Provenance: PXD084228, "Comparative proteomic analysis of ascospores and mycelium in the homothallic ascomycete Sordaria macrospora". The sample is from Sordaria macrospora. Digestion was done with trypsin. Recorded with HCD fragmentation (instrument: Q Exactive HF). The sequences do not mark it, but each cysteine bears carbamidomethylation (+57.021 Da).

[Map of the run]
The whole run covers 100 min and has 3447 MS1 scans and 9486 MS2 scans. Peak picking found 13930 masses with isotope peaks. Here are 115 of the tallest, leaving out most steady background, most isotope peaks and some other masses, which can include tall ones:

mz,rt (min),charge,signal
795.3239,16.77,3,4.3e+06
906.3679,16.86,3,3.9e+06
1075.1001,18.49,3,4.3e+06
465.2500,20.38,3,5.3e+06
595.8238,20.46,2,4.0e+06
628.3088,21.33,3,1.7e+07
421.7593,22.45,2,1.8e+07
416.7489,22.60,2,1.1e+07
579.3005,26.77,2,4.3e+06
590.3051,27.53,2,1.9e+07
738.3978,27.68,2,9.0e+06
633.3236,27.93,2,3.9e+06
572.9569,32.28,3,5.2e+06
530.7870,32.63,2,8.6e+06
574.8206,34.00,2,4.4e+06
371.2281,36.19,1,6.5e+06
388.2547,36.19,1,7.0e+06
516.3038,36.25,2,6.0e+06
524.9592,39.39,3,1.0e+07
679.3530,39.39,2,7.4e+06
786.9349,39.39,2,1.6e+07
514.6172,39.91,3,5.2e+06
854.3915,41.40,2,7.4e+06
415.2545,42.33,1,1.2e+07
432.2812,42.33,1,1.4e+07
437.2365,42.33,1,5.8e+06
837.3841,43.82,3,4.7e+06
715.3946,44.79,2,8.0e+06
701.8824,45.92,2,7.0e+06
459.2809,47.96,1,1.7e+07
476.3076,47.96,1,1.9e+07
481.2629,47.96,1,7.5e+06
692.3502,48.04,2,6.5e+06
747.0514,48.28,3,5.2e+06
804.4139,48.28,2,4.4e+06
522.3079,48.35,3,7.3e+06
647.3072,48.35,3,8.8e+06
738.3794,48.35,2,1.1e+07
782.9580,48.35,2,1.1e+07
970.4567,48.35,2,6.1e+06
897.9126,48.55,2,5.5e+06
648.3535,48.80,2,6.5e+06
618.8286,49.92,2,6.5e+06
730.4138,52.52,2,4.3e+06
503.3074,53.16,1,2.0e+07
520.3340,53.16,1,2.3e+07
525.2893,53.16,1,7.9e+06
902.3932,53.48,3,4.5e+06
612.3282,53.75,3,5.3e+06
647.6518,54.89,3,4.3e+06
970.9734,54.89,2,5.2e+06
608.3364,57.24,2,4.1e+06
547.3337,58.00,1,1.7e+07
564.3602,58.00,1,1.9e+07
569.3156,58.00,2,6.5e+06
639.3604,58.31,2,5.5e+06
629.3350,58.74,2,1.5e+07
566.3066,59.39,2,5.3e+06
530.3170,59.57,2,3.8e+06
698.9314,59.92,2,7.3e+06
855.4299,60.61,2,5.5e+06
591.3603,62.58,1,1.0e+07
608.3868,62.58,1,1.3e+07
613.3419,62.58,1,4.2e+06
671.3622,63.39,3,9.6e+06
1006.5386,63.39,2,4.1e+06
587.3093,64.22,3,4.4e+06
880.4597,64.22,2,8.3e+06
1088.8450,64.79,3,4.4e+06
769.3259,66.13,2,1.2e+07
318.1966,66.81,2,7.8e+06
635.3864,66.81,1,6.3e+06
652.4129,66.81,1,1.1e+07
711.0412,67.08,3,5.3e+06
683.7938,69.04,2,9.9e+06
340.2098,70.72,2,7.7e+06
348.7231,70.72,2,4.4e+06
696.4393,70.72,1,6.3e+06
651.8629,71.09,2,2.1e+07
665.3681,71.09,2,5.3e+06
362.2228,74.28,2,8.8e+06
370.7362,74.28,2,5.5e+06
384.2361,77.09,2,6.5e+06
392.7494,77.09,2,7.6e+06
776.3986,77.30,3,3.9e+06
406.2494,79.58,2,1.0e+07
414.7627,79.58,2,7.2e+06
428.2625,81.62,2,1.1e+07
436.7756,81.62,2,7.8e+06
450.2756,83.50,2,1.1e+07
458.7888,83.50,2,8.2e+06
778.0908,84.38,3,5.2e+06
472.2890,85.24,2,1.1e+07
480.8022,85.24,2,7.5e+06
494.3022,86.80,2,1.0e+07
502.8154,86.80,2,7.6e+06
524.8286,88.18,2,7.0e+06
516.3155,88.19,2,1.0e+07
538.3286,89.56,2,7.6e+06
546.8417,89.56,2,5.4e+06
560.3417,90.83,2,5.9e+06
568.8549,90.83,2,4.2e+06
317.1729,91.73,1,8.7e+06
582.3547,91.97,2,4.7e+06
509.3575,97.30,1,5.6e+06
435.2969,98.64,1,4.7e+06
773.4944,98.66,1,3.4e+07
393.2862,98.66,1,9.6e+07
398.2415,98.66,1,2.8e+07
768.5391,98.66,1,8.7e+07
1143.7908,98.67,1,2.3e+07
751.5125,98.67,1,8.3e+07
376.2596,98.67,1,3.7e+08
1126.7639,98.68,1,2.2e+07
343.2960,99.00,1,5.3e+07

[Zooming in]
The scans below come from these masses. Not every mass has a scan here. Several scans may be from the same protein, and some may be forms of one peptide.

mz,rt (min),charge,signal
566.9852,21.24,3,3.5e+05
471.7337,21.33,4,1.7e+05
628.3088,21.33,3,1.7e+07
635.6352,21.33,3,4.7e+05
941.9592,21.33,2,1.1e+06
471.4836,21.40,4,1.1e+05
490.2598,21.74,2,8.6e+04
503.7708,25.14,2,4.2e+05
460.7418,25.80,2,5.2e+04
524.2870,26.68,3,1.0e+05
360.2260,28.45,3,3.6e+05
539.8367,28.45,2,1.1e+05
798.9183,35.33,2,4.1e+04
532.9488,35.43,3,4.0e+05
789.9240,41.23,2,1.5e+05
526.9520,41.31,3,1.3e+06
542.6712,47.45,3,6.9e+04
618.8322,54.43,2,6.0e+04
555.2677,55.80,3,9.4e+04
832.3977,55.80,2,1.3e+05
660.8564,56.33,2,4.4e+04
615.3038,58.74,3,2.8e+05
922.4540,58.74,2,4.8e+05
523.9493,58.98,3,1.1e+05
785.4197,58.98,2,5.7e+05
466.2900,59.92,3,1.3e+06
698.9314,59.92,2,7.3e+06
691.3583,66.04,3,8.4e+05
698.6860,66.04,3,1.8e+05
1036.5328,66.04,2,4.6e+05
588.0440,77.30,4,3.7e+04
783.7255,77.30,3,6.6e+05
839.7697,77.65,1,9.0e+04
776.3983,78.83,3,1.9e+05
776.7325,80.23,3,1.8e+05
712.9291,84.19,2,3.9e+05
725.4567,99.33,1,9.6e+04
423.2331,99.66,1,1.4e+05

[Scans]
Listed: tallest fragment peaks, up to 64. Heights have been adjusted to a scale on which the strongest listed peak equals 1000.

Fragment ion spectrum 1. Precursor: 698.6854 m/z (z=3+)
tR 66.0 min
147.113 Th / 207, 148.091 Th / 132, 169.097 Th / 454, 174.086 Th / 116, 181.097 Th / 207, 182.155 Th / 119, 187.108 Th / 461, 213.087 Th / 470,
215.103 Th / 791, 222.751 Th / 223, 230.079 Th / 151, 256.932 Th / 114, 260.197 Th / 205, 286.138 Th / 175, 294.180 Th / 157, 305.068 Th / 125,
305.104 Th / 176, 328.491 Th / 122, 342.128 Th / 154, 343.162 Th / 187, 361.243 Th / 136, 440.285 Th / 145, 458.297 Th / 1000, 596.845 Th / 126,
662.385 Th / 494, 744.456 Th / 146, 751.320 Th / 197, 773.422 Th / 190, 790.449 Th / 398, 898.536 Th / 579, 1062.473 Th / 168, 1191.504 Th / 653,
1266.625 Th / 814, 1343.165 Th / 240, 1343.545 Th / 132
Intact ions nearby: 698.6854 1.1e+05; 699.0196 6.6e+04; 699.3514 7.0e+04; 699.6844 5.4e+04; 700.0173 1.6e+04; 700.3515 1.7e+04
Suggested sequence: VDATLNDVPDEIQGFPTIK with a sodium ion in place of a proton (+21.982 Da) (unlocalised)
Match confidence: 0.90
Interpreted peaks: 458.297 (y4), 1266.625 (y11), 215.103 (b2), 1191.504 (b11), 662.385 (y6), 187.108 (a2), 790.449 (y7), 147.113 (y1), 260.197 (y2), 773.422 (y7-NH3), 343.162 (int(LND)), 286.138 (b3), 1062.473 (b10), 294.180 (y5-H2O²⁺), 230.079 (int(ND)), 440.285 (y4-H2O), 361.243 (y3)

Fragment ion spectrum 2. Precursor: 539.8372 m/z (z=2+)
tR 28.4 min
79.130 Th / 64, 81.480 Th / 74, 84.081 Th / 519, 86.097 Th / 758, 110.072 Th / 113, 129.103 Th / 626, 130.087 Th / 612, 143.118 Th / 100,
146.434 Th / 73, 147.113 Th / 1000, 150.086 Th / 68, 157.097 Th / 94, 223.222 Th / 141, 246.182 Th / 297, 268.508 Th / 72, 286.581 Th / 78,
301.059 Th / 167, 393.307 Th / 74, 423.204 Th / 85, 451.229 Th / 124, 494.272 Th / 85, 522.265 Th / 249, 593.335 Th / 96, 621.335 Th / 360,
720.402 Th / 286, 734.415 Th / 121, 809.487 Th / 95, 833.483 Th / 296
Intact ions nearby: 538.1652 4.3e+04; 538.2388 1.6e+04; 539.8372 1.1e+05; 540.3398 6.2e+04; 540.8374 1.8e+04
Suggested sequence: VGLDHVVLVK
Match confidence: 0.99
Interpreted peaks: 147.113 (y1), 86.097 (imm L/I), 129.103 (a2), 130.087 (y1-NH3), 84.081 (imm K-NH3), 621.335 (b6), 246.182 (y2), 833.483 (b8), 720.402 (b7), 522.265 (b5), 451.229 (int(DHVV)), 110.072 (imm H), 809.487 (y7), 157.097 (b2), 494.272 (a5)

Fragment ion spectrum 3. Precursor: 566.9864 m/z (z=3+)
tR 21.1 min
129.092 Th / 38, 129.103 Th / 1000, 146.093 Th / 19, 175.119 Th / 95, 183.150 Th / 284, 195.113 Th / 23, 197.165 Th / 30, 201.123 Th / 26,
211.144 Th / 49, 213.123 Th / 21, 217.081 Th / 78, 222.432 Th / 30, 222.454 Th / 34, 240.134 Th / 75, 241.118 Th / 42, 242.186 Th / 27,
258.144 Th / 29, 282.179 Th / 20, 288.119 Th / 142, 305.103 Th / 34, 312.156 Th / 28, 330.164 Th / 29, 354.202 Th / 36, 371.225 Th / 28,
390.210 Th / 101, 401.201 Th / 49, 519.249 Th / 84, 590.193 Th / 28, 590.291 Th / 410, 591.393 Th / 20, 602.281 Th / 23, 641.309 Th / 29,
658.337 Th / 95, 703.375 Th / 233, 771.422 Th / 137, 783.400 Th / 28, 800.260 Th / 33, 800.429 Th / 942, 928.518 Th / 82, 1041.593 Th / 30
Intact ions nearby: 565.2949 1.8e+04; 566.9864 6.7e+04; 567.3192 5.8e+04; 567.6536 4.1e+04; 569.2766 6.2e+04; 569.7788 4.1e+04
Suggested sequence: KELSEALKPIAESQR
Match confidence: 0.99
Interpreted peaks: 800.429 (y7), 590.291 (y5), 183.150 (int(PI-CO)), 703.375 (y6), 288.119 (int(SEA)), 771.422 (b7), 390.210 (y3), 175.119 (y1), 658.337 (b6), 519.249 (y4), 928.518 (y8), 217.081 (int(SE)), 240.134 (b2-H2O), 211.144 (int(PI)), 401.201 (int(LSEA)), 241.118 (b2-NH3), 354.202 (b3-NH3), 1041.593 (y9), 330.164 (int(ELS)), 641.309 (b6-NH3), 258.144 (b2), 312.156 (int(ELS-H2O)), 371.225 (b3), 783.400 (y7-NH3), 242.186 (int(LK)), 201.123 (int(LS)), 282.179 (int(PIA))

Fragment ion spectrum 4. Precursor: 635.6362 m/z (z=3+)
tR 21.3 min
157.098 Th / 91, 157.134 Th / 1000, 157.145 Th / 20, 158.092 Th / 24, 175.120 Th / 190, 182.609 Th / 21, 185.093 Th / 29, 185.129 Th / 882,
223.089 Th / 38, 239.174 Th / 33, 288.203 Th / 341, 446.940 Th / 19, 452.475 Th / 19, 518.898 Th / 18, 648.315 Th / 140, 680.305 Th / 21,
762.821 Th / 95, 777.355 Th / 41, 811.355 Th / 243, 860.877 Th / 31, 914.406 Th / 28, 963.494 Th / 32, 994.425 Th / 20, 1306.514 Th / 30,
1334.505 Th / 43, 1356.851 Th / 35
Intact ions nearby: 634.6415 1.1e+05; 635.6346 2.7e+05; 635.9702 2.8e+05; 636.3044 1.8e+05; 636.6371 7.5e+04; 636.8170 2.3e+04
Suggested sequence: no reliable match

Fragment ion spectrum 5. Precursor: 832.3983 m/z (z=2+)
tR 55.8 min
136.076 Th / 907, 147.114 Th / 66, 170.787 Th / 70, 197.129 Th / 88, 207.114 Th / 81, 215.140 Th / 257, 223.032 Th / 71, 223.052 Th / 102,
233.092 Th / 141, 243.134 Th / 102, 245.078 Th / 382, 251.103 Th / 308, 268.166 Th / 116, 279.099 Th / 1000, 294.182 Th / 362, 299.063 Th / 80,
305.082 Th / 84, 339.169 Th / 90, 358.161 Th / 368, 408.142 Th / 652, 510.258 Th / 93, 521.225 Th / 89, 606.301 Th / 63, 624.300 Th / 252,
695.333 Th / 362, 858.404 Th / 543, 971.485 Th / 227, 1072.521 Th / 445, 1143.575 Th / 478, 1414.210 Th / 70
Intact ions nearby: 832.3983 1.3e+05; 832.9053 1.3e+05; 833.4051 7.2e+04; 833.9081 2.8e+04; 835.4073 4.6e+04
Suggested sequence: YDELATLYANSEFK
Match confidence: 0.99
Interpreted peaks: 279.099 (b2), 136.076 (imm Y), 408.142 (b3), 858.404 (y7), 1143.575 (y10), 1072.521 (y9), 245.078 (int(DE)), 358.161 (int(DEL)), 294.182 (y2), 695.333 (y6), 251.103 (a2), 215.140 (int(TL)), 624.300 (y5), 971.485 (y8), 243.134 (int(EL)), 510.258 (y4), 521.225 (b4), 197.129 (int(TL-H2O)), 147.114 (y1)

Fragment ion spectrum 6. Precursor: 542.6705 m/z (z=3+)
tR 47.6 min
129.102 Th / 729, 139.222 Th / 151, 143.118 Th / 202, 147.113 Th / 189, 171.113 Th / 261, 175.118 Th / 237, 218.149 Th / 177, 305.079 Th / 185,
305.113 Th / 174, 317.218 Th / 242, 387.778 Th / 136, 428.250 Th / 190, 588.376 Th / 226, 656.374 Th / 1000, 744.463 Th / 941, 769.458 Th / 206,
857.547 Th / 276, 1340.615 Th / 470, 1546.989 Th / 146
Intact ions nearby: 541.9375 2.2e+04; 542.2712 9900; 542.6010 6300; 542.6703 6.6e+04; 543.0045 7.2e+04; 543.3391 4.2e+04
Suggested sequence: TKLGANAILGVSLAVAK
Match confidence: 0.90
Interpreted peaks: 656.374 (b7), 744.463 (y8), 129.102 (y1-H2O), 857.547 (y9), 171.113 (int(LG)), 317.218 (y3), 588.376 (y6), 769.458 (b8), 143.118 (int(LG-CO)), 147.113 (y1), 218.149 (y2)

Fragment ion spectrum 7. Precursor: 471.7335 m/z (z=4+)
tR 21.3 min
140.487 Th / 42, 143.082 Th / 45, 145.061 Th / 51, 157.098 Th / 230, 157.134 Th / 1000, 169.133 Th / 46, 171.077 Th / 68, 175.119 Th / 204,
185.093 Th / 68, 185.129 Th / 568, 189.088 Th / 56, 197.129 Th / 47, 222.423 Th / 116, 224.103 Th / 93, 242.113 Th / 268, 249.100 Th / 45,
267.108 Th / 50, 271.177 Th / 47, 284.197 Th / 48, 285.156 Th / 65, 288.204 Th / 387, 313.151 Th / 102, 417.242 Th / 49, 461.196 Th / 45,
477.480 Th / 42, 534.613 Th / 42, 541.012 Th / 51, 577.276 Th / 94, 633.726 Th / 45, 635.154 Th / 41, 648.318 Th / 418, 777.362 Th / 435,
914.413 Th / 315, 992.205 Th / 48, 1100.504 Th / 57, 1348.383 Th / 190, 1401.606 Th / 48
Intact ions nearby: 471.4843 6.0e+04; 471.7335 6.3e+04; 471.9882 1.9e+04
Suggested sequence: AIVPSGASTGQHEACELR at M+1
Match confidence: 0.98
Interpreted peaks: 157.134 (a2), 185.129 (b2), 777.362 (y6), 648.318 (y5), 288.204 (y2), 914.413 (y7), 242.113 (int(PSG)), 157.098 (int(PS-CO)), 175.119 (y1), 313.151 (int(PSGA)), 577.276 (y4), 224.103 (int(PSG-H2O)), 185.093 (int(PS)), 171.077 (int(ST-H2O)), 189.088 (int(ST)), 145.061 (int(SG)), 267.108 (int(HE)), 417.242 (y3), 284.197 (b3), 197.129 (int(VP)), 271.177 (y2-NH3), 169.133 (int(VP-CO)), 249.100 (int(HE-H2O))

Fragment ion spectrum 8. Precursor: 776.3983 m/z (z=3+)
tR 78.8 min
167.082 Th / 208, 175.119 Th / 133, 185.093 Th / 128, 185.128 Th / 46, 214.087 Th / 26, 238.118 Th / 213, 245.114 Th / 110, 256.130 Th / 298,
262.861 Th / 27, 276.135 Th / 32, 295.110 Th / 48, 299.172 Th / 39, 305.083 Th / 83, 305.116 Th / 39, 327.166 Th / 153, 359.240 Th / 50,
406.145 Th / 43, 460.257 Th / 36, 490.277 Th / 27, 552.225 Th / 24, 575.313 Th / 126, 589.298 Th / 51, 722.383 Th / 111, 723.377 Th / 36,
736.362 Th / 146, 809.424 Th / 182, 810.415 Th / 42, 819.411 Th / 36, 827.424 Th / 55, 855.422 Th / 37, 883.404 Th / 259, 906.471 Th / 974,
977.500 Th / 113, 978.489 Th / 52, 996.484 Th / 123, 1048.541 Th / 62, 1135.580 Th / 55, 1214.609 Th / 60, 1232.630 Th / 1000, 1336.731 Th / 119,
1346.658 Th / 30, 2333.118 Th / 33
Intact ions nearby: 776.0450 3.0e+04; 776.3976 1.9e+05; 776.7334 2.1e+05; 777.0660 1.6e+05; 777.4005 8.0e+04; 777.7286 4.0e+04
Suggested sequence: LAFQEFM[+15.9949]IVPSAAPSFSEALR
Match confidence: 0.99
Interpreted peaks: 1232.630 (y12), 906.471 (y8), 256.130 (int(PSA)), 883.404 (b7), 238.118 (int(PSA-H2O)), 167.082 (int(PS-H2O)), 809.424 (y7), 327.166 (int(PSAA)), 736.362 (b6), 175.119 (y1), 185.093 (int(PS)), 575.313 (y5), 996.484 (b8), 977.500 (y9), 722.383 (y6), 1048.541 (y10), 1214.609 (y12-H2O), 1135.580 (y11), 978.489 (b8-H2O), 589.298 (b5), 359.240 (y3), 295.110 (int(FM[+15.9949])), 185.128 (b2), 460.257 (b4), 276.135 (int(FQ))

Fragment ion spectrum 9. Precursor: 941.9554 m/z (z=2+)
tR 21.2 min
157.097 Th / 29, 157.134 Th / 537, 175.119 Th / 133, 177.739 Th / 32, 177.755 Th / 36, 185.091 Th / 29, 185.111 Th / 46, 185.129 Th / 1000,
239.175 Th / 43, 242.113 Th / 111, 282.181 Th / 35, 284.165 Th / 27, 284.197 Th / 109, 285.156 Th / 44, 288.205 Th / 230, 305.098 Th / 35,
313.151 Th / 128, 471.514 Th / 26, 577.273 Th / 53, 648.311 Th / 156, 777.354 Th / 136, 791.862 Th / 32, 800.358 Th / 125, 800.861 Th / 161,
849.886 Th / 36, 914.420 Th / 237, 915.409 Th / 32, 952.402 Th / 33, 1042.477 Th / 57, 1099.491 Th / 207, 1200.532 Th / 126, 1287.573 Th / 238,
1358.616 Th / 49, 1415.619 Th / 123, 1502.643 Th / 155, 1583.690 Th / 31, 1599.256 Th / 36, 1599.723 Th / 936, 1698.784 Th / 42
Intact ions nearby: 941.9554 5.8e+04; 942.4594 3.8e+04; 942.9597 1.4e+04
Suggested sequence: AIVPSGASTGQHEACELR
Match confidence: 0.90
Interpreted peaks: 185.129 (b2), 1599.723 (y15), 157.134 (a2), 1287.573 (y11), 914.420 (y7), 288.205 (y2), 1099.491 (y9), 800.861 (y15²⁺ iso1), 648.311 (y5), 1502.643 (y14), 777.354 (y6), 175.119 (y1), 313.151 (int(PSGA)), 1200.532 (y10), 800.358 (y15²⁺), 1415.619 (y13), 242.113 (int(PSG)), 284.197 (b3), 1042.477 (y8), 577.273 (y4), 1358.616 (y12), 1698.784 (y16), 849.886 (y16²⁺), 791.862 (y15-NH3²⁺), 157.097 (int(PS-CO)), 185.091 (int(PS))

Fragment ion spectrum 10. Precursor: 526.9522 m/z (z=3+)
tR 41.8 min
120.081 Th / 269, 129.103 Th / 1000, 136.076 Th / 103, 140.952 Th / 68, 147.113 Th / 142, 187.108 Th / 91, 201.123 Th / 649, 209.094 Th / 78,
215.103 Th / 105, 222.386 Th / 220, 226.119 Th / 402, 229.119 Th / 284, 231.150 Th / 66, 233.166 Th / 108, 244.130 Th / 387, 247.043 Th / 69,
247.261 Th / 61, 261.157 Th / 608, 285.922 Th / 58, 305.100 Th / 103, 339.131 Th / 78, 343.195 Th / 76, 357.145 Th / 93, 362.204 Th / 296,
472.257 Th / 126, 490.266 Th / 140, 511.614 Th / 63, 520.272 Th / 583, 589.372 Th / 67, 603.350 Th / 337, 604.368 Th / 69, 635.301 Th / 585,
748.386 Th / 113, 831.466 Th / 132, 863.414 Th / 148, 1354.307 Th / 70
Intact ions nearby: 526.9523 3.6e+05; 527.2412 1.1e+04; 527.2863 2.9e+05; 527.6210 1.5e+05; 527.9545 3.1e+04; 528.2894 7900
Suggested sequence: VDKFLIDLDGTTNK
Match confidence: 0.99
Interpreted peaks: 129.103 (y1-H2O), 201.123 (int(ID-CO)), 261.157 (y2), 635.301 (y6), 520.272 (y5), 244.130 (y2-NH3), 603.350 (b5), 362.204 (y3), 229.119 (int(ID)), 120.081 (imm F), 863.414 (y8), 147.113 (y1), 490.266 (b4), 831.466 (b7), 472.257 (b4-H2O), 748.386 (y7), 215.103 (b2), 187.108 (a2), 343.195 (b3)

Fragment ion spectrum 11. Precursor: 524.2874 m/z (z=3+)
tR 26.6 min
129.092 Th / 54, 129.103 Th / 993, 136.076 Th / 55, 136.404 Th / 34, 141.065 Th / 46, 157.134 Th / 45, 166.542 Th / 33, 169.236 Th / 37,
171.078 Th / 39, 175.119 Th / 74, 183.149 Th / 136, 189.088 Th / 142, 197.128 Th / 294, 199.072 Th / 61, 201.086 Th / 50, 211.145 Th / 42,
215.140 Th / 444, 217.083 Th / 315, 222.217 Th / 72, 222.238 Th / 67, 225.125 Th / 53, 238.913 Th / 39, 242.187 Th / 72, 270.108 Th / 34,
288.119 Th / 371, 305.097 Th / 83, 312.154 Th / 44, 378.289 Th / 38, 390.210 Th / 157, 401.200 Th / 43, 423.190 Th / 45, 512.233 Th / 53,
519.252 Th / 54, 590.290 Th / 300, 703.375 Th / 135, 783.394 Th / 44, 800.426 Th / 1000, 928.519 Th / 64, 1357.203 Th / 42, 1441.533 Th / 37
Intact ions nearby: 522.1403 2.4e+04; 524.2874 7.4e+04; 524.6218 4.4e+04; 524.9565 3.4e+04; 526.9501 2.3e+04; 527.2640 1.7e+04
Compared with scan 3, this peptide measures about 128.10 Da lighter. Recurring here: that scan's y1, y3, y4, y5, y6, y7 and y8.
Suggested sequence: ELSEALKPIAESQR
Match confidence: 0.98
Interpreted peaks: 800.426 (y7), 215.140 (a2), 288.119 (int(SEA)), 217.083 (int(SE)), 590.290 (y5), 390.210 (y3), 189.088 (int(SE-CO)), 183.149 (int(PI-CO)), 703.375 (y6), 175.119 (y1), 242.187 (int(LK)), 928.519 (y8), 199.072 (int(SE-H2O)), 519.252 (y4), 225.125 (b2-H2O), 512.233 (b5-H2O), 201.086 (int(EA)), 312.154 (b3-H2O), 783.394 (y7-NH3), 401.200 (int(LSEA)), 211.145 (int(PI)), 270.108 (int(SEA-H2O))

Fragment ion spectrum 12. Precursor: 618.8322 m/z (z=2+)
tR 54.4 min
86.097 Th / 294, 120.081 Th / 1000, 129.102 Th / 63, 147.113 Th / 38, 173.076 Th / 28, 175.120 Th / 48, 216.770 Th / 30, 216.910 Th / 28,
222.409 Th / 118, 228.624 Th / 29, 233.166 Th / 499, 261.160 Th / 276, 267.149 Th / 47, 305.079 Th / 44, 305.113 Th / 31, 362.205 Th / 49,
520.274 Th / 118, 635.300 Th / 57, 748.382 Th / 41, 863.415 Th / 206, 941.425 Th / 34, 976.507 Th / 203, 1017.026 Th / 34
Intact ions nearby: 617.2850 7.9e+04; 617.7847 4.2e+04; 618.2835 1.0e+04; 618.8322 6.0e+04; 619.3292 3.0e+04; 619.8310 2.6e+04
Against scan 10, this peptide measures about 342.18 Da lighter. The peaks in common include that scan's y1, y3, y5, y6, y7 and y8. Shifted by that mass: scan 10's b5 to 261.160 (b2 here).
Suggested sequence: FLIDLDGTTNK
Match confidence: 0.90
Interpreted peaks: 120.081 (imm F), 233.166 (a2), 86.097 (imm L/I), 261.160 (b2), 863.415 (y8), 976.507 (b9), 520.274 (y5), 129.102 (y1-H2O), 635.300 (y6), 362.205 (y3), 748.382 (y7), 147.113 (y1)

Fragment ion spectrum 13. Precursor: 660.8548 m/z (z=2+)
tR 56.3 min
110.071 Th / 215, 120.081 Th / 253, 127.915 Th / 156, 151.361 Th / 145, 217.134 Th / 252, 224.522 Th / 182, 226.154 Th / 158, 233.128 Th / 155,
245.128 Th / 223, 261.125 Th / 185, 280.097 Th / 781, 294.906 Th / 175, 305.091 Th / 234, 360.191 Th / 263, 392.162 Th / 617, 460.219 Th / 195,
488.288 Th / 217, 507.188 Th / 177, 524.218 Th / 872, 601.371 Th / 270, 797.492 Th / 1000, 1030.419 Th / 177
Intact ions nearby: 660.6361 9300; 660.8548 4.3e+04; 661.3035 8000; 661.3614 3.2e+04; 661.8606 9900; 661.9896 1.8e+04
Suggested sequence: KPYVLPVPFM[+15.9949]N
Match confidence: 0.99
Interpreted peaks: 797.492 (b7), 524.218 (y4), 280.097 (y2), 392.162 (int(PFM[+15.9949])), 601.371 (b5), 360.191 (int(PYV)), 120.081 (imm F), 217.134 (int(PF-CO)), 245.128 (int(PF)), 488.288 (b4), 460.219 (y4-CH4SO), 261.125 (int(PY)), 507.188 (y4-NH3), 226.154 (b2), 233.128 (int(PY-CO))

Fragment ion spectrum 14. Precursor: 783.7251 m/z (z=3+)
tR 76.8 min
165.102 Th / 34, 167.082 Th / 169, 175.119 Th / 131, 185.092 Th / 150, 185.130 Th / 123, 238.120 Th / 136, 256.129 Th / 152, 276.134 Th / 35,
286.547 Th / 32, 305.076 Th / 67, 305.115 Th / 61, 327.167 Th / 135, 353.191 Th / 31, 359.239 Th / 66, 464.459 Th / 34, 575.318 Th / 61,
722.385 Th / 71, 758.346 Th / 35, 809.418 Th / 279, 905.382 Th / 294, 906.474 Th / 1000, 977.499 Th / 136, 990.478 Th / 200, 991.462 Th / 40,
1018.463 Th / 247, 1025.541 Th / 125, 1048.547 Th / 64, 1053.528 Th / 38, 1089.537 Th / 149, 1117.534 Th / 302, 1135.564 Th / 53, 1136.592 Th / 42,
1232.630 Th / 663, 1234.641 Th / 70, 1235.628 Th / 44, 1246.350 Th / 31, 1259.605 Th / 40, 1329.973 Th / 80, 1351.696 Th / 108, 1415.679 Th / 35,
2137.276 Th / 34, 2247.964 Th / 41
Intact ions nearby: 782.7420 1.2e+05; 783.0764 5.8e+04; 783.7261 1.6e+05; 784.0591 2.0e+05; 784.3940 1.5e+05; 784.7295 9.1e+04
Compared with scan 8, the neutral mass is about 21.98 Da heavier. The peaks in common include that scan's y5, y6, y7, y8, y9, y10, y11 and y12. Shifted by that mass: scan 8's b6 to 758.346, b7 to 905.382, b8 to 1018.463.
Suggested sequence: LAFQEFM[+15.9949]IVPSAAPSFSEALR with a sodium ion in place of a proton (+21.982 Da) (unlocalised)
Match confidence: 0.90
Interpreted peaks: 906.474 (y8), 1232.630 (y12), 1117.534 (b9), 905.382 (b7), 809.418 (y7), 1018.463 (b8), 990.478 (a8), 167.082 (int(PS-H2O)), 256.129 (int(PSA)), 185.092 (int(PS)), 1089.537 (a9), 238.120 (int(PSA-H2O)), 977.499 (y9), 327.167 (int(PSAA)), 175.119 (y1), 185.130 (b2), 722.385 (y6), 359.239 (y3), 1048.547 (y10), 575.318 (y5), 1135.564 (y11), 758.346 (b6), 276.134 (int(FQ))

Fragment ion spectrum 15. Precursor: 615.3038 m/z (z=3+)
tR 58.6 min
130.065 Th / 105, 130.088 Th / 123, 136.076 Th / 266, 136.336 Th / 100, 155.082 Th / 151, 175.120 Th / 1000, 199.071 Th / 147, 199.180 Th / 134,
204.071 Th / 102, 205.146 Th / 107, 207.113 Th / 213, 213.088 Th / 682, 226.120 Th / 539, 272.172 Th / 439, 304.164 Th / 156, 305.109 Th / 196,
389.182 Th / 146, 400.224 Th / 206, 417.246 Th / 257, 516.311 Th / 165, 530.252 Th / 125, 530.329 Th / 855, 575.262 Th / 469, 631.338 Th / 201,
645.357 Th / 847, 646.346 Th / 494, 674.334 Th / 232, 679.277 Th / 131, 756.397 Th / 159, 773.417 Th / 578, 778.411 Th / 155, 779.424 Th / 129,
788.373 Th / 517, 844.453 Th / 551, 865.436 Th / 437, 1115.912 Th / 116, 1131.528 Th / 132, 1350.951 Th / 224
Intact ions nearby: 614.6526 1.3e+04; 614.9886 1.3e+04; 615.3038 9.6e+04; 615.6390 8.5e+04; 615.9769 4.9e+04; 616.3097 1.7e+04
Suggested sequence: YPQWVNPDAQDLLER
Match confidence: 0.99
Interpreted peaks: 175.120 (y1), 530.329 (y4), 645.357 (y5), 213.088 (int(PD)), 773.417 (y6), 844.453 (y7), 226.120 (int(PQ)), 788.373 (b6), 575.262 (b4), 136.076 (imm Y), 417.246 (y3), 674.334 (b5), 400.224 (y3-NH3), 756.397 (y6-NH3), 304.164 (y2), 389.182 (b3)

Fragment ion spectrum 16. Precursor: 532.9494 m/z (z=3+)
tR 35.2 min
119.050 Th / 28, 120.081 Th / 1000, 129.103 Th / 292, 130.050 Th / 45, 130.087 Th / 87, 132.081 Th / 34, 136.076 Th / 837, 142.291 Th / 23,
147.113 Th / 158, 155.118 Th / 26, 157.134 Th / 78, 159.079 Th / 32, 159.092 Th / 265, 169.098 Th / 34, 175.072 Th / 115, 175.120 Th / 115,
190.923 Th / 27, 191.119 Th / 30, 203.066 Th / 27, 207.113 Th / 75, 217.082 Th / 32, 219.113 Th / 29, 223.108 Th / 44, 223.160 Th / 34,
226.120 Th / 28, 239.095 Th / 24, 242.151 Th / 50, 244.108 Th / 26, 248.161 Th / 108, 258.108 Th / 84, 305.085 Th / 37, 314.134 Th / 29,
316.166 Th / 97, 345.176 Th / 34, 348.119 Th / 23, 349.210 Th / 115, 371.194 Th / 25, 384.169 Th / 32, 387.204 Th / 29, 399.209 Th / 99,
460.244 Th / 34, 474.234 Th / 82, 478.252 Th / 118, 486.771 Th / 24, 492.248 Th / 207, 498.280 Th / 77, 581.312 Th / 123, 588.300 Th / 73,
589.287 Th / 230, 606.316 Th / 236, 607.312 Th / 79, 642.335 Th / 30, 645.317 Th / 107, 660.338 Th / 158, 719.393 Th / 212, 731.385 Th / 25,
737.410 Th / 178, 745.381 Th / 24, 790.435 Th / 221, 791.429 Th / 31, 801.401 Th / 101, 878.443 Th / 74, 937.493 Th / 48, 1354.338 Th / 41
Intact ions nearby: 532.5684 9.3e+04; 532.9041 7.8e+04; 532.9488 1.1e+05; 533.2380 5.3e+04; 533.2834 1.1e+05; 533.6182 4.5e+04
Suggested sequence: TDKFPAFAIQETTK
Match confidence: 0.99
Interpreted peaks: 120.081 (imm F), 129.103 (y1-H2O), 606.316 (y5), 790.435 (y7), 719.393 (y6), 492.248 (b4), 147.113 (y1), 660.338 (b6), 478.252 (y4), 349.210 (y3), 248.161 (y2), 316.166 (int(FPA)), 130.087 (y1-NH3), 258.108 (int(QE)), 474.234 (b4-H2O), 878.443 (b8), 588.300 (y5-H2O), 242.151 (int(IQ)), 937.493 (y8), 169.098 (int(PA)), 345.176 (b3), 460.244 (y4-H2O), 217.082 (b2), 642.335 (b6-H2O), 191.119 (int(AF-CO)), 219.113 (int(AF)), 387.204 (y7-NH3²⁺), 371.194 (int(IQE))
Likely also present: DSYADGWGVM[+15.9949]VSHR [z=3] - 175.120 (y1), 203.066 (b2), 399.209 (y3), 498.280 (y4), 645.317 (y5), 801.401 (y7)

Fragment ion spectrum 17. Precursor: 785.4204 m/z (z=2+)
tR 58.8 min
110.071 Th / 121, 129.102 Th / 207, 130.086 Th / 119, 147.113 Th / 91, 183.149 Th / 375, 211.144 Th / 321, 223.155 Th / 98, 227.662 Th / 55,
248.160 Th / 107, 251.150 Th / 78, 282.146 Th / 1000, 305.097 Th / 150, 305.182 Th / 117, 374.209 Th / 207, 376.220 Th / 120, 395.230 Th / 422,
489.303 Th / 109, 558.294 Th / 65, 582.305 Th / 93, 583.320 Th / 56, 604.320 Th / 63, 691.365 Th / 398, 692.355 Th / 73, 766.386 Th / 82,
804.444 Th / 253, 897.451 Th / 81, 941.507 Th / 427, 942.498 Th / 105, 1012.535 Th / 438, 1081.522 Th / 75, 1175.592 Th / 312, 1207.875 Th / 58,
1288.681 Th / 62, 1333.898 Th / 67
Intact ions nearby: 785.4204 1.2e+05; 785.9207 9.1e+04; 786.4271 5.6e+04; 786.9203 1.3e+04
Suggested sequence: [+27.9949]-GVPLYAHISDLAGTK
Match confidence: 0.90
Interpreted peaks: 282.146 (b3), 1012.535 (y10), 941.507 (y9), 395.230 (b4), 691.365 (y7), 183.149 (int(PL-CO)), 211.144 (int(PL)), 1175.592 (y11), 804.444 (y8), 129.102 (y1-H2O), 374.209 (int(PLY)), 110.071 (imm H), 376.220 (y4), 130.086 (y1-NH3), 305.182 (y3), 489.303 (y5), 248.160 (y2), 223.155 (int(HI-CO)), 582.305 (int(PLYAH)), 147.113 (y1), 766.386 (b7), 251.150 (int(HI)), 1081.522 (b10), 558.294 (b5), 604.320 (y6), 1288.681 (y12)

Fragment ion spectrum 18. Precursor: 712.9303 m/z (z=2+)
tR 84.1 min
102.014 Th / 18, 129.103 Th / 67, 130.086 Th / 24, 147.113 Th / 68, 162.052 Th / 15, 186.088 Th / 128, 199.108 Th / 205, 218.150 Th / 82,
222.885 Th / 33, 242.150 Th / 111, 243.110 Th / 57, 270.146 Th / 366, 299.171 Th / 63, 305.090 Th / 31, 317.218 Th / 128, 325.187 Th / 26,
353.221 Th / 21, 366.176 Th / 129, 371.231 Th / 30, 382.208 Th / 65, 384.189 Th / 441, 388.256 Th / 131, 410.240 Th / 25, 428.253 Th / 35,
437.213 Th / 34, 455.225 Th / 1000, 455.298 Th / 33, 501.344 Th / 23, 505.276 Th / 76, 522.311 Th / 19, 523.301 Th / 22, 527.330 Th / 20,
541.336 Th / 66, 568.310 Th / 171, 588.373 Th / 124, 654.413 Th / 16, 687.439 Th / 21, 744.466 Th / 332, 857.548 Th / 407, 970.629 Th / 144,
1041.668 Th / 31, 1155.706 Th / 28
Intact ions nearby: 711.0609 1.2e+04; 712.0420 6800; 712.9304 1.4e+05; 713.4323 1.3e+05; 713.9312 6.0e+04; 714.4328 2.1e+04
Against scan 6, the neutral mass is about 201.14 Da lighter. The peaks in common include that scan's y1, y2, y3, y6, y8 and y9. Moved by the same mass: that scan's b7 to 455.225 (b5 here), b8 to 568.310 (b6 here).
Suggested sequence: [+27.9949]-LGANAILGVSLAVAK
Match confidence: 0.90
Interpreted peaks: 455.225 (b5), 384.189 (b4), 857.548 (y9), 270.146 (b3), 744.466 (y8), 199.108 (b2), 568.310 (b6), 970.629 (y10), 388.256 (y4), 366.176 (b4-H2O), 317.218 (y3), 186.088 (int(AN)), 588.373 (y6), 242.150 (a3), 218.150 (y2), 147.113 (y1), 129.103 (y1-H2O), 299.171 (int(NAI)), 243.110 (int(GAN)), 437.213 (b5-H2O), 1041.668 (y11), 371.231 (y4-NH3), 1155.706 (y12), 130.086 (y1-NH3), 501.344 (y5), 687.439 (y7)

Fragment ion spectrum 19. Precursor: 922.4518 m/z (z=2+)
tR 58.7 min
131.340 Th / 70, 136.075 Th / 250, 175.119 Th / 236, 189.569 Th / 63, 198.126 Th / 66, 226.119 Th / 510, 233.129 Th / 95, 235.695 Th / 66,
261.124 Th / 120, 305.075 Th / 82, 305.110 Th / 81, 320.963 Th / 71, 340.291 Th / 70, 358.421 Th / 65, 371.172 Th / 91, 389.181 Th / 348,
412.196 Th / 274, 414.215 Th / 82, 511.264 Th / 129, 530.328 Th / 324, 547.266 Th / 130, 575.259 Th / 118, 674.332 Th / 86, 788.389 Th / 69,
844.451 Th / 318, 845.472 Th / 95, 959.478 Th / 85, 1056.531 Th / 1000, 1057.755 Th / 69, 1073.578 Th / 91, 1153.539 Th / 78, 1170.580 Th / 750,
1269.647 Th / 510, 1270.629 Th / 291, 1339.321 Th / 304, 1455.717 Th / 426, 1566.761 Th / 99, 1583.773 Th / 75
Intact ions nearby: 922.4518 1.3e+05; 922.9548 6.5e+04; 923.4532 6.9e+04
Same neutral mass as scan 15, in a different charge state and at about the same time. Shared peaks include scan 15's b3, b4, b5, y1, y4 and y7.
Suggested sequence: YPQWVNPDAQDLLER
Match confidence: 0.99
Interpreted peaks: 1056.531 (y9), 1170.580 (y10), 226.119 (int(PQ)), 1269.647 (y11), 1455.717 (y12), 389.181 (b3), 530.328 (y4), 844.451 (y7), 412.196 (int(PQW)), 136.075 (imm Y), 175.119 (y1), 547.266 (a4), 511.264 (int(PQWV)), 261.124 (b2), 575.259 (b4), 1566.761 (y13-NH3), 233.129 (a2), 371.172 (b3-H2O), 674.332 (b5), 959.478 (y8), 414.215 (y7-NH3²⁺), 1153.539 (y10-NH3), 1583.773 (y13)

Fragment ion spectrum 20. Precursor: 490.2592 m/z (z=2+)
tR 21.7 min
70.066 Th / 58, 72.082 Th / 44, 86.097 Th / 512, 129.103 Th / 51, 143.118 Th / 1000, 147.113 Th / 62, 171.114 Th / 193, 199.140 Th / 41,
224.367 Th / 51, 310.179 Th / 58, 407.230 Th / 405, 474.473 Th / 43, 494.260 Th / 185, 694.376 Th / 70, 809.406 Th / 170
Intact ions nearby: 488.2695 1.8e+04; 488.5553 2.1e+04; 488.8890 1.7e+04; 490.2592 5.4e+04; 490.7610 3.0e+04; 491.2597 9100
Suggested sequence: GLDTVSPYK
Match confidence: 0.99
Interpreted peaks: 143.118 (a2), 86.097 (imm L/I), 407.230 (y3), 171.114 (b2), 494.260 (y4), 809.406 (y7), 694.376 (y6), 147.113 (y1), 70.066 (imm P), 310.179 (y2), 129.103 (y1-H2O), 72.082 (imm V)

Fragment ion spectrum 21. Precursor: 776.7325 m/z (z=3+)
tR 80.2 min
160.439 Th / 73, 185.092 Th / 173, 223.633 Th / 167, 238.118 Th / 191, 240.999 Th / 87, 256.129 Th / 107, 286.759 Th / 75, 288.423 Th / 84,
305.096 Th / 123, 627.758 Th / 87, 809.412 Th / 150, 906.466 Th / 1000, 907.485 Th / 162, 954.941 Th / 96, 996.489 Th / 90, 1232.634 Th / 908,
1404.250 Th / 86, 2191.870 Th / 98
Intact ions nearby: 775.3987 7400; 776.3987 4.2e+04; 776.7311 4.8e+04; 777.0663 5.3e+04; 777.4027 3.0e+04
Suggested sequence: unknown

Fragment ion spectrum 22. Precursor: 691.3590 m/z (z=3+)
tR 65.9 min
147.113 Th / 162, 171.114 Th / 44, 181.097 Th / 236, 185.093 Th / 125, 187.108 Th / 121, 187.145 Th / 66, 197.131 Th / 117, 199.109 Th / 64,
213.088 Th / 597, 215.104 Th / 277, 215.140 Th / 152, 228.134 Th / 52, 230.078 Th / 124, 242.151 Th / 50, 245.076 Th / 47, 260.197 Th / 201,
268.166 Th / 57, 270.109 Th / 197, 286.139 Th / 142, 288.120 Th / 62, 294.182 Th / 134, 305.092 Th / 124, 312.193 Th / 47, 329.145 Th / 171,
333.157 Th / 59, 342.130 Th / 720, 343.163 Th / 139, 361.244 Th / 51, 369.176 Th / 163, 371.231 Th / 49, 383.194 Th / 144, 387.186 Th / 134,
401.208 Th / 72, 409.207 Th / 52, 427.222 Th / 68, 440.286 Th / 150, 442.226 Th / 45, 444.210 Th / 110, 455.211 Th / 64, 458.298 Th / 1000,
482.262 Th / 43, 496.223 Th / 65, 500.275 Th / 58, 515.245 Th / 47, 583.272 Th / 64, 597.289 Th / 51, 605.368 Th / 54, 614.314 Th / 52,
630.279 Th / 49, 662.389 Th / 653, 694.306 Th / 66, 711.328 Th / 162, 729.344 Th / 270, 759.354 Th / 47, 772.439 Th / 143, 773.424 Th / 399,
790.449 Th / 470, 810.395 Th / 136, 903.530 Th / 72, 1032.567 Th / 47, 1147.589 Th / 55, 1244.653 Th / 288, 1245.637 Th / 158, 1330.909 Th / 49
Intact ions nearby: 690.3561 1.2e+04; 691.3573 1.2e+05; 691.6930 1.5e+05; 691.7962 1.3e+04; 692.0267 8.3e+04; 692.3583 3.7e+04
Against scan 1, the neutral mass is about 21.98 Da lighter. Shared peaks include that scan's b2, b3, y1, y2, y3, y4, y6 and y7. Moved by the same mass: scan 1's y11 to 1244.653.
Suggested sequence: VDATLNDVPDEIQGFPTIK
Match confidence: 0.99
Interpreted peaks: 458.298 (y4), 342.130 (int(PDE)), 662.389 (y6), 213.088 (int(PD)), 790.449 (y7), 773.424 (y7-NH3), 1244.653 (y11), 215.104 (b2), 729.344 (b7), 181.097 (int(PT-H2O)), 260.197 (y2), 270.109 (int(DAT-H2O)), 329.145 (int(NDV)), 369.176 (b4-H2O), 147.113 (y1), 711.328 (b7-H2O), 215.140 (int(TL)), 440.286 (y4-H2O), 772.439 (y7-H2O), 286.139 (b3), 343.163 (int(LND)), 810.395 (b8-H2O), 387.186 (b4), 294.182 (y5-H2O²⁺), 185.093 (int(PD-CO)), 230.078 (int(ND)), 187.108 (a2), 197.131 (int(VP)), 444.210 (int(TLND)), 903.530 (y8), 187.145 (int(TL-CO)), 583.272 (int(PDEIQ)), 455.211 (int(PDEI)), 199.109 (int(PT)), 288.120 (int(DAT)), 333.157 (int(QGF)), 500.275 (b5), 1147.589 (y10), 605.368 (y5), 614.314 (b6), 228.134 (int(LN)), 361.244 (y3), 597.289 (b6-NH3), 242.151 (int(IQ)), 312.193 (int(PTI)), 1032.567 (y9), 245.076 (int(DE)), 171.114 (int(PT-CO)), 482.262 (b5-H2O)

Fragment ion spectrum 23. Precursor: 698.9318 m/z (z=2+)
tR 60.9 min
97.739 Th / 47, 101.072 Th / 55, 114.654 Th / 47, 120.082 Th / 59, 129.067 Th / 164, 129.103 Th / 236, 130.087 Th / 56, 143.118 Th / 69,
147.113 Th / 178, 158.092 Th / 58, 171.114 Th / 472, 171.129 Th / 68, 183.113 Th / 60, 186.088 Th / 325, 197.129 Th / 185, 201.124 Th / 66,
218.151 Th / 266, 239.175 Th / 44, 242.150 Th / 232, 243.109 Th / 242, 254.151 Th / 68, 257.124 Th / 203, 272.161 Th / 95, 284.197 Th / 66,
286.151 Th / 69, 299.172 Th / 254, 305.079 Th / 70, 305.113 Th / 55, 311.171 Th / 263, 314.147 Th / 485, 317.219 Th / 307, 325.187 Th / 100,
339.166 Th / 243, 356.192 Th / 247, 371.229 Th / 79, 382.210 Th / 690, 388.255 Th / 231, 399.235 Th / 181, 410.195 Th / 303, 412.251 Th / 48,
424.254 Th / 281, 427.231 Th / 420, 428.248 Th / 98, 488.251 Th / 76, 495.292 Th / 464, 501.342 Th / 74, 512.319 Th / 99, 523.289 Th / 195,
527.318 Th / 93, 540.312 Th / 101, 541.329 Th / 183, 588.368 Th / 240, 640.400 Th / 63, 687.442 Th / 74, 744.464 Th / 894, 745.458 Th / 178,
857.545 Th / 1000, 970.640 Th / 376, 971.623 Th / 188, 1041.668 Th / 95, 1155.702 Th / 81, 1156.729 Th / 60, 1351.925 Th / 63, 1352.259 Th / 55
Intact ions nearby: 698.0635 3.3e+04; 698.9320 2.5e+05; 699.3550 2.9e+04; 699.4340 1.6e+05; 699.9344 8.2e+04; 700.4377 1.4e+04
Relative to scan 18, the neutral mass is about 28.00 Da lighter. Recurring here: scan 18's y5, y6, y7, y8, y9, y10, y11 and y12. Shifted by that mass: that scan's b2 to 171.114, b3 to 242.150, b4 to 356.192, b5 to 427.231, b6 to 540.312.
Suggested sequence: LGANAILGVSLAVAK
Match confidence: 0.99
Interpreted peaks: 857.545 (y9), 744.464 (y8), 314.147 (int(GANA)), 171.114 (b2), 427.231 (b5), 970.640 (y10), 186.088 (int(AN)), 317.219 (y3), 218.151 (y2), 299.172 (int(NAI)), 356.192 (b4), 339.166 (b4-NH3), 243.109 (int(GAN)), 588.368 (y6), 129.103 (y1-H2O), 242.150 (b3), 388.255 (y4), 257.124 (int(ANA)), 523.289 (b6-NH3), 399.235 (a5), 147.113 (y1), 129.067 (int(GA)), 540.312 (b6), 512.319 (a6), 1041.668 (y11), 272.161 (int(SLA)), 1155.702 (y12), 371.229 (y4-NH3), 687.442 (y7), 501.342 (y5), 143.118 (a2), 254.151 (int(SLA-H2O)), 284.197 (int(ILG)), 201.124 (y2-NH3), 158.092 (int(AN-CO)), 130.087 (y1-NH3), 101.072 (int(GA-CO))

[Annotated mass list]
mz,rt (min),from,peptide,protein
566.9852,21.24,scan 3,KELSEALKPIAESQR,Protein disulfide-isomerase (A0A8S8ZR77)
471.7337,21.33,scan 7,AIVPSGASTGQHEACELR at M+1,Enolase (A0A8S8ZQ61)
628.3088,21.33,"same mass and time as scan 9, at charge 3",AIVPSGASTGQHEACELR,Enolase (A0A8S8ZQ61)
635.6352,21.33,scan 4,not assigned,-
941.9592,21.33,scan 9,AIVPSGASTGQHEACELR,Enolase (A0A8S8ZQ61)
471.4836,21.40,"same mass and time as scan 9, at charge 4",AIVPSGASTGQHEACELR,Enolase (A0A8S8ZQ61)
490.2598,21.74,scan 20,GLDTVSPYK,Protein disulfide-isomerase (A0A8S8ZR77)
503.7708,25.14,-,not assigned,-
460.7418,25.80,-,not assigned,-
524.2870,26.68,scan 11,ELSEALKPIAESQR,Protein disulfide-isomerase (A0A8S8ZR77)
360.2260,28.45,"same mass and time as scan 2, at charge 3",VGLDHVVLVK,2-methylcitrate dehydratase (A0A8S8ZW27)
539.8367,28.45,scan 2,VGLDHVVLVK,2-methylcitrate dehydratase (A0A8S8ZW27)
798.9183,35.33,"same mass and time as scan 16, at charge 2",TDKFPAFAIQETTK,Protein disulfide-isomerase (A0A8S8ZR77)
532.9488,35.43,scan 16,TDKFPAFAIQETTK,Protein disulfide-isomerase (A0A8S8ZR77)
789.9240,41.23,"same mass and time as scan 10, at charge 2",VDKFLIDLDGTTNK,Enolase (A0A8S8ZQ61)
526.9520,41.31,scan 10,VDKFLIDLDGTTNK,Enolase (A0A8S8ZQ61)
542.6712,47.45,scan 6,TKLGANAILGVSLAVAK,Enolase (A0A8S8ZQ61)
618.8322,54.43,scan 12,FLIDLDGTTNK,Enolase (A0A8S8ZQ61)
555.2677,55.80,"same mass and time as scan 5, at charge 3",YDELATLYANSEFK,Protein disulfide-isomerase (A0A8S8ZR77)
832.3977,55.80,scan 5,YDELATLYANSEFK,Protein disulfide-isomerase (A0A8S8ZR77)
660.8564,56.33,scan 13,KPYVLPVPFM[+15.9949]N,Enolase (A0A8S8ZQ61)
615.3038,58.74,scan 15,YPQWVNPDAQDLLER,cAMP-dependent protein kinase (A0A8S8ZHK5)
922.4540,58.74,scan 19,YPQWVNPDAQDLLER,cAMP-dependent protein kinase (A0A8S8ZHK5)
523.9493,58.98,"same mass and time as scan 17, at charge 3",[+27.9949]-GVPLYAHISDLAGTK,Enolase (A0A8S8ZQ61)
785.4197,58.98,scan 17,[+27.9949]-GVPLYAHISDLAGTK,Enolase (A0A8S8ZQ61)
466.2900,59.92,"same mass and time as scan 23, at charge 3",LGANAILGVSLAVAK,Enolase (A0A8S8ZQ61)
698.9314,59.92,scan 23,LGANAILGVSLAVAK,Enolase (A0A8S8ZQ61)
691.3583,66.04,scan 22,VDATLNDVPDEIQGFPTIK,Protein disulfide-isomerase (A0A8S8ZR77)
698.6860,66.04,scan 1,VDATLNDVPDEIQGFPTIK with a sodium ion in place of a proton (+21.982 Da); the site is not settled,Protein disulfide-isomerase (A0A8S8ZR77)
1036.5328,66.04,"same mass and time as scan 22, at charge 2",VDATLNDVPDEIQGFPTIK,Protein disulfide-isomerase (A0A8S8ZR77)
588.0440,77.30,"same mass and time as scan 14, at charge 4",LAFQEFM[+15.9949]IVPSAAPSFSEALR + a sodium ion in place of a proton (+21.982 Da) (site open),Enolase (A0A8S8ZQ61)
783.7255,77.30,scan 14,LAFQEFM[+15.9949]IVPSAAPSFSEALR + a sodium ion in place of a proton (+21.982 Da) (site open),Enolase (A0A8S8ZQ61)
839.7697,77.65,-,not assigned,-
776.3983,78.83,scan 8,LAFQEFM[+15.9949]IVPSAAPSFSEALR,Enolase (A0A8S8ZQ61)
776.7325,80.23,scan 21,not assigned,-
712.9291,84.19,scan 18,[+27.9949]-LGANAILGVSLAVAK,Enolase (A0A8S8ZQ61)
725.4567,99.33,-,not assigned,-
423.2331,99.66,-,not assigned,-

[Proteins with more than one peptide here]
- Scans 1, 3, 5, 11, 16, 20 and 22: 6 peptides of Protein disulfide-isomerase (SMACR_00384, A0A8S8ZR77). These scans cover residues 102-110, 260-274, 298-311, 395-408 and 416-434 of its 505 residues.
- Scans 6, 7, 8, 9, 10, 12, 13, 14, 17, 18 and 23: 8 peptides of Enolase (SMACR_00379, A0A8S8ZQ61). These scans cover residues 33-50, 90-120, 127-152 and 164-184 of its 438 residues.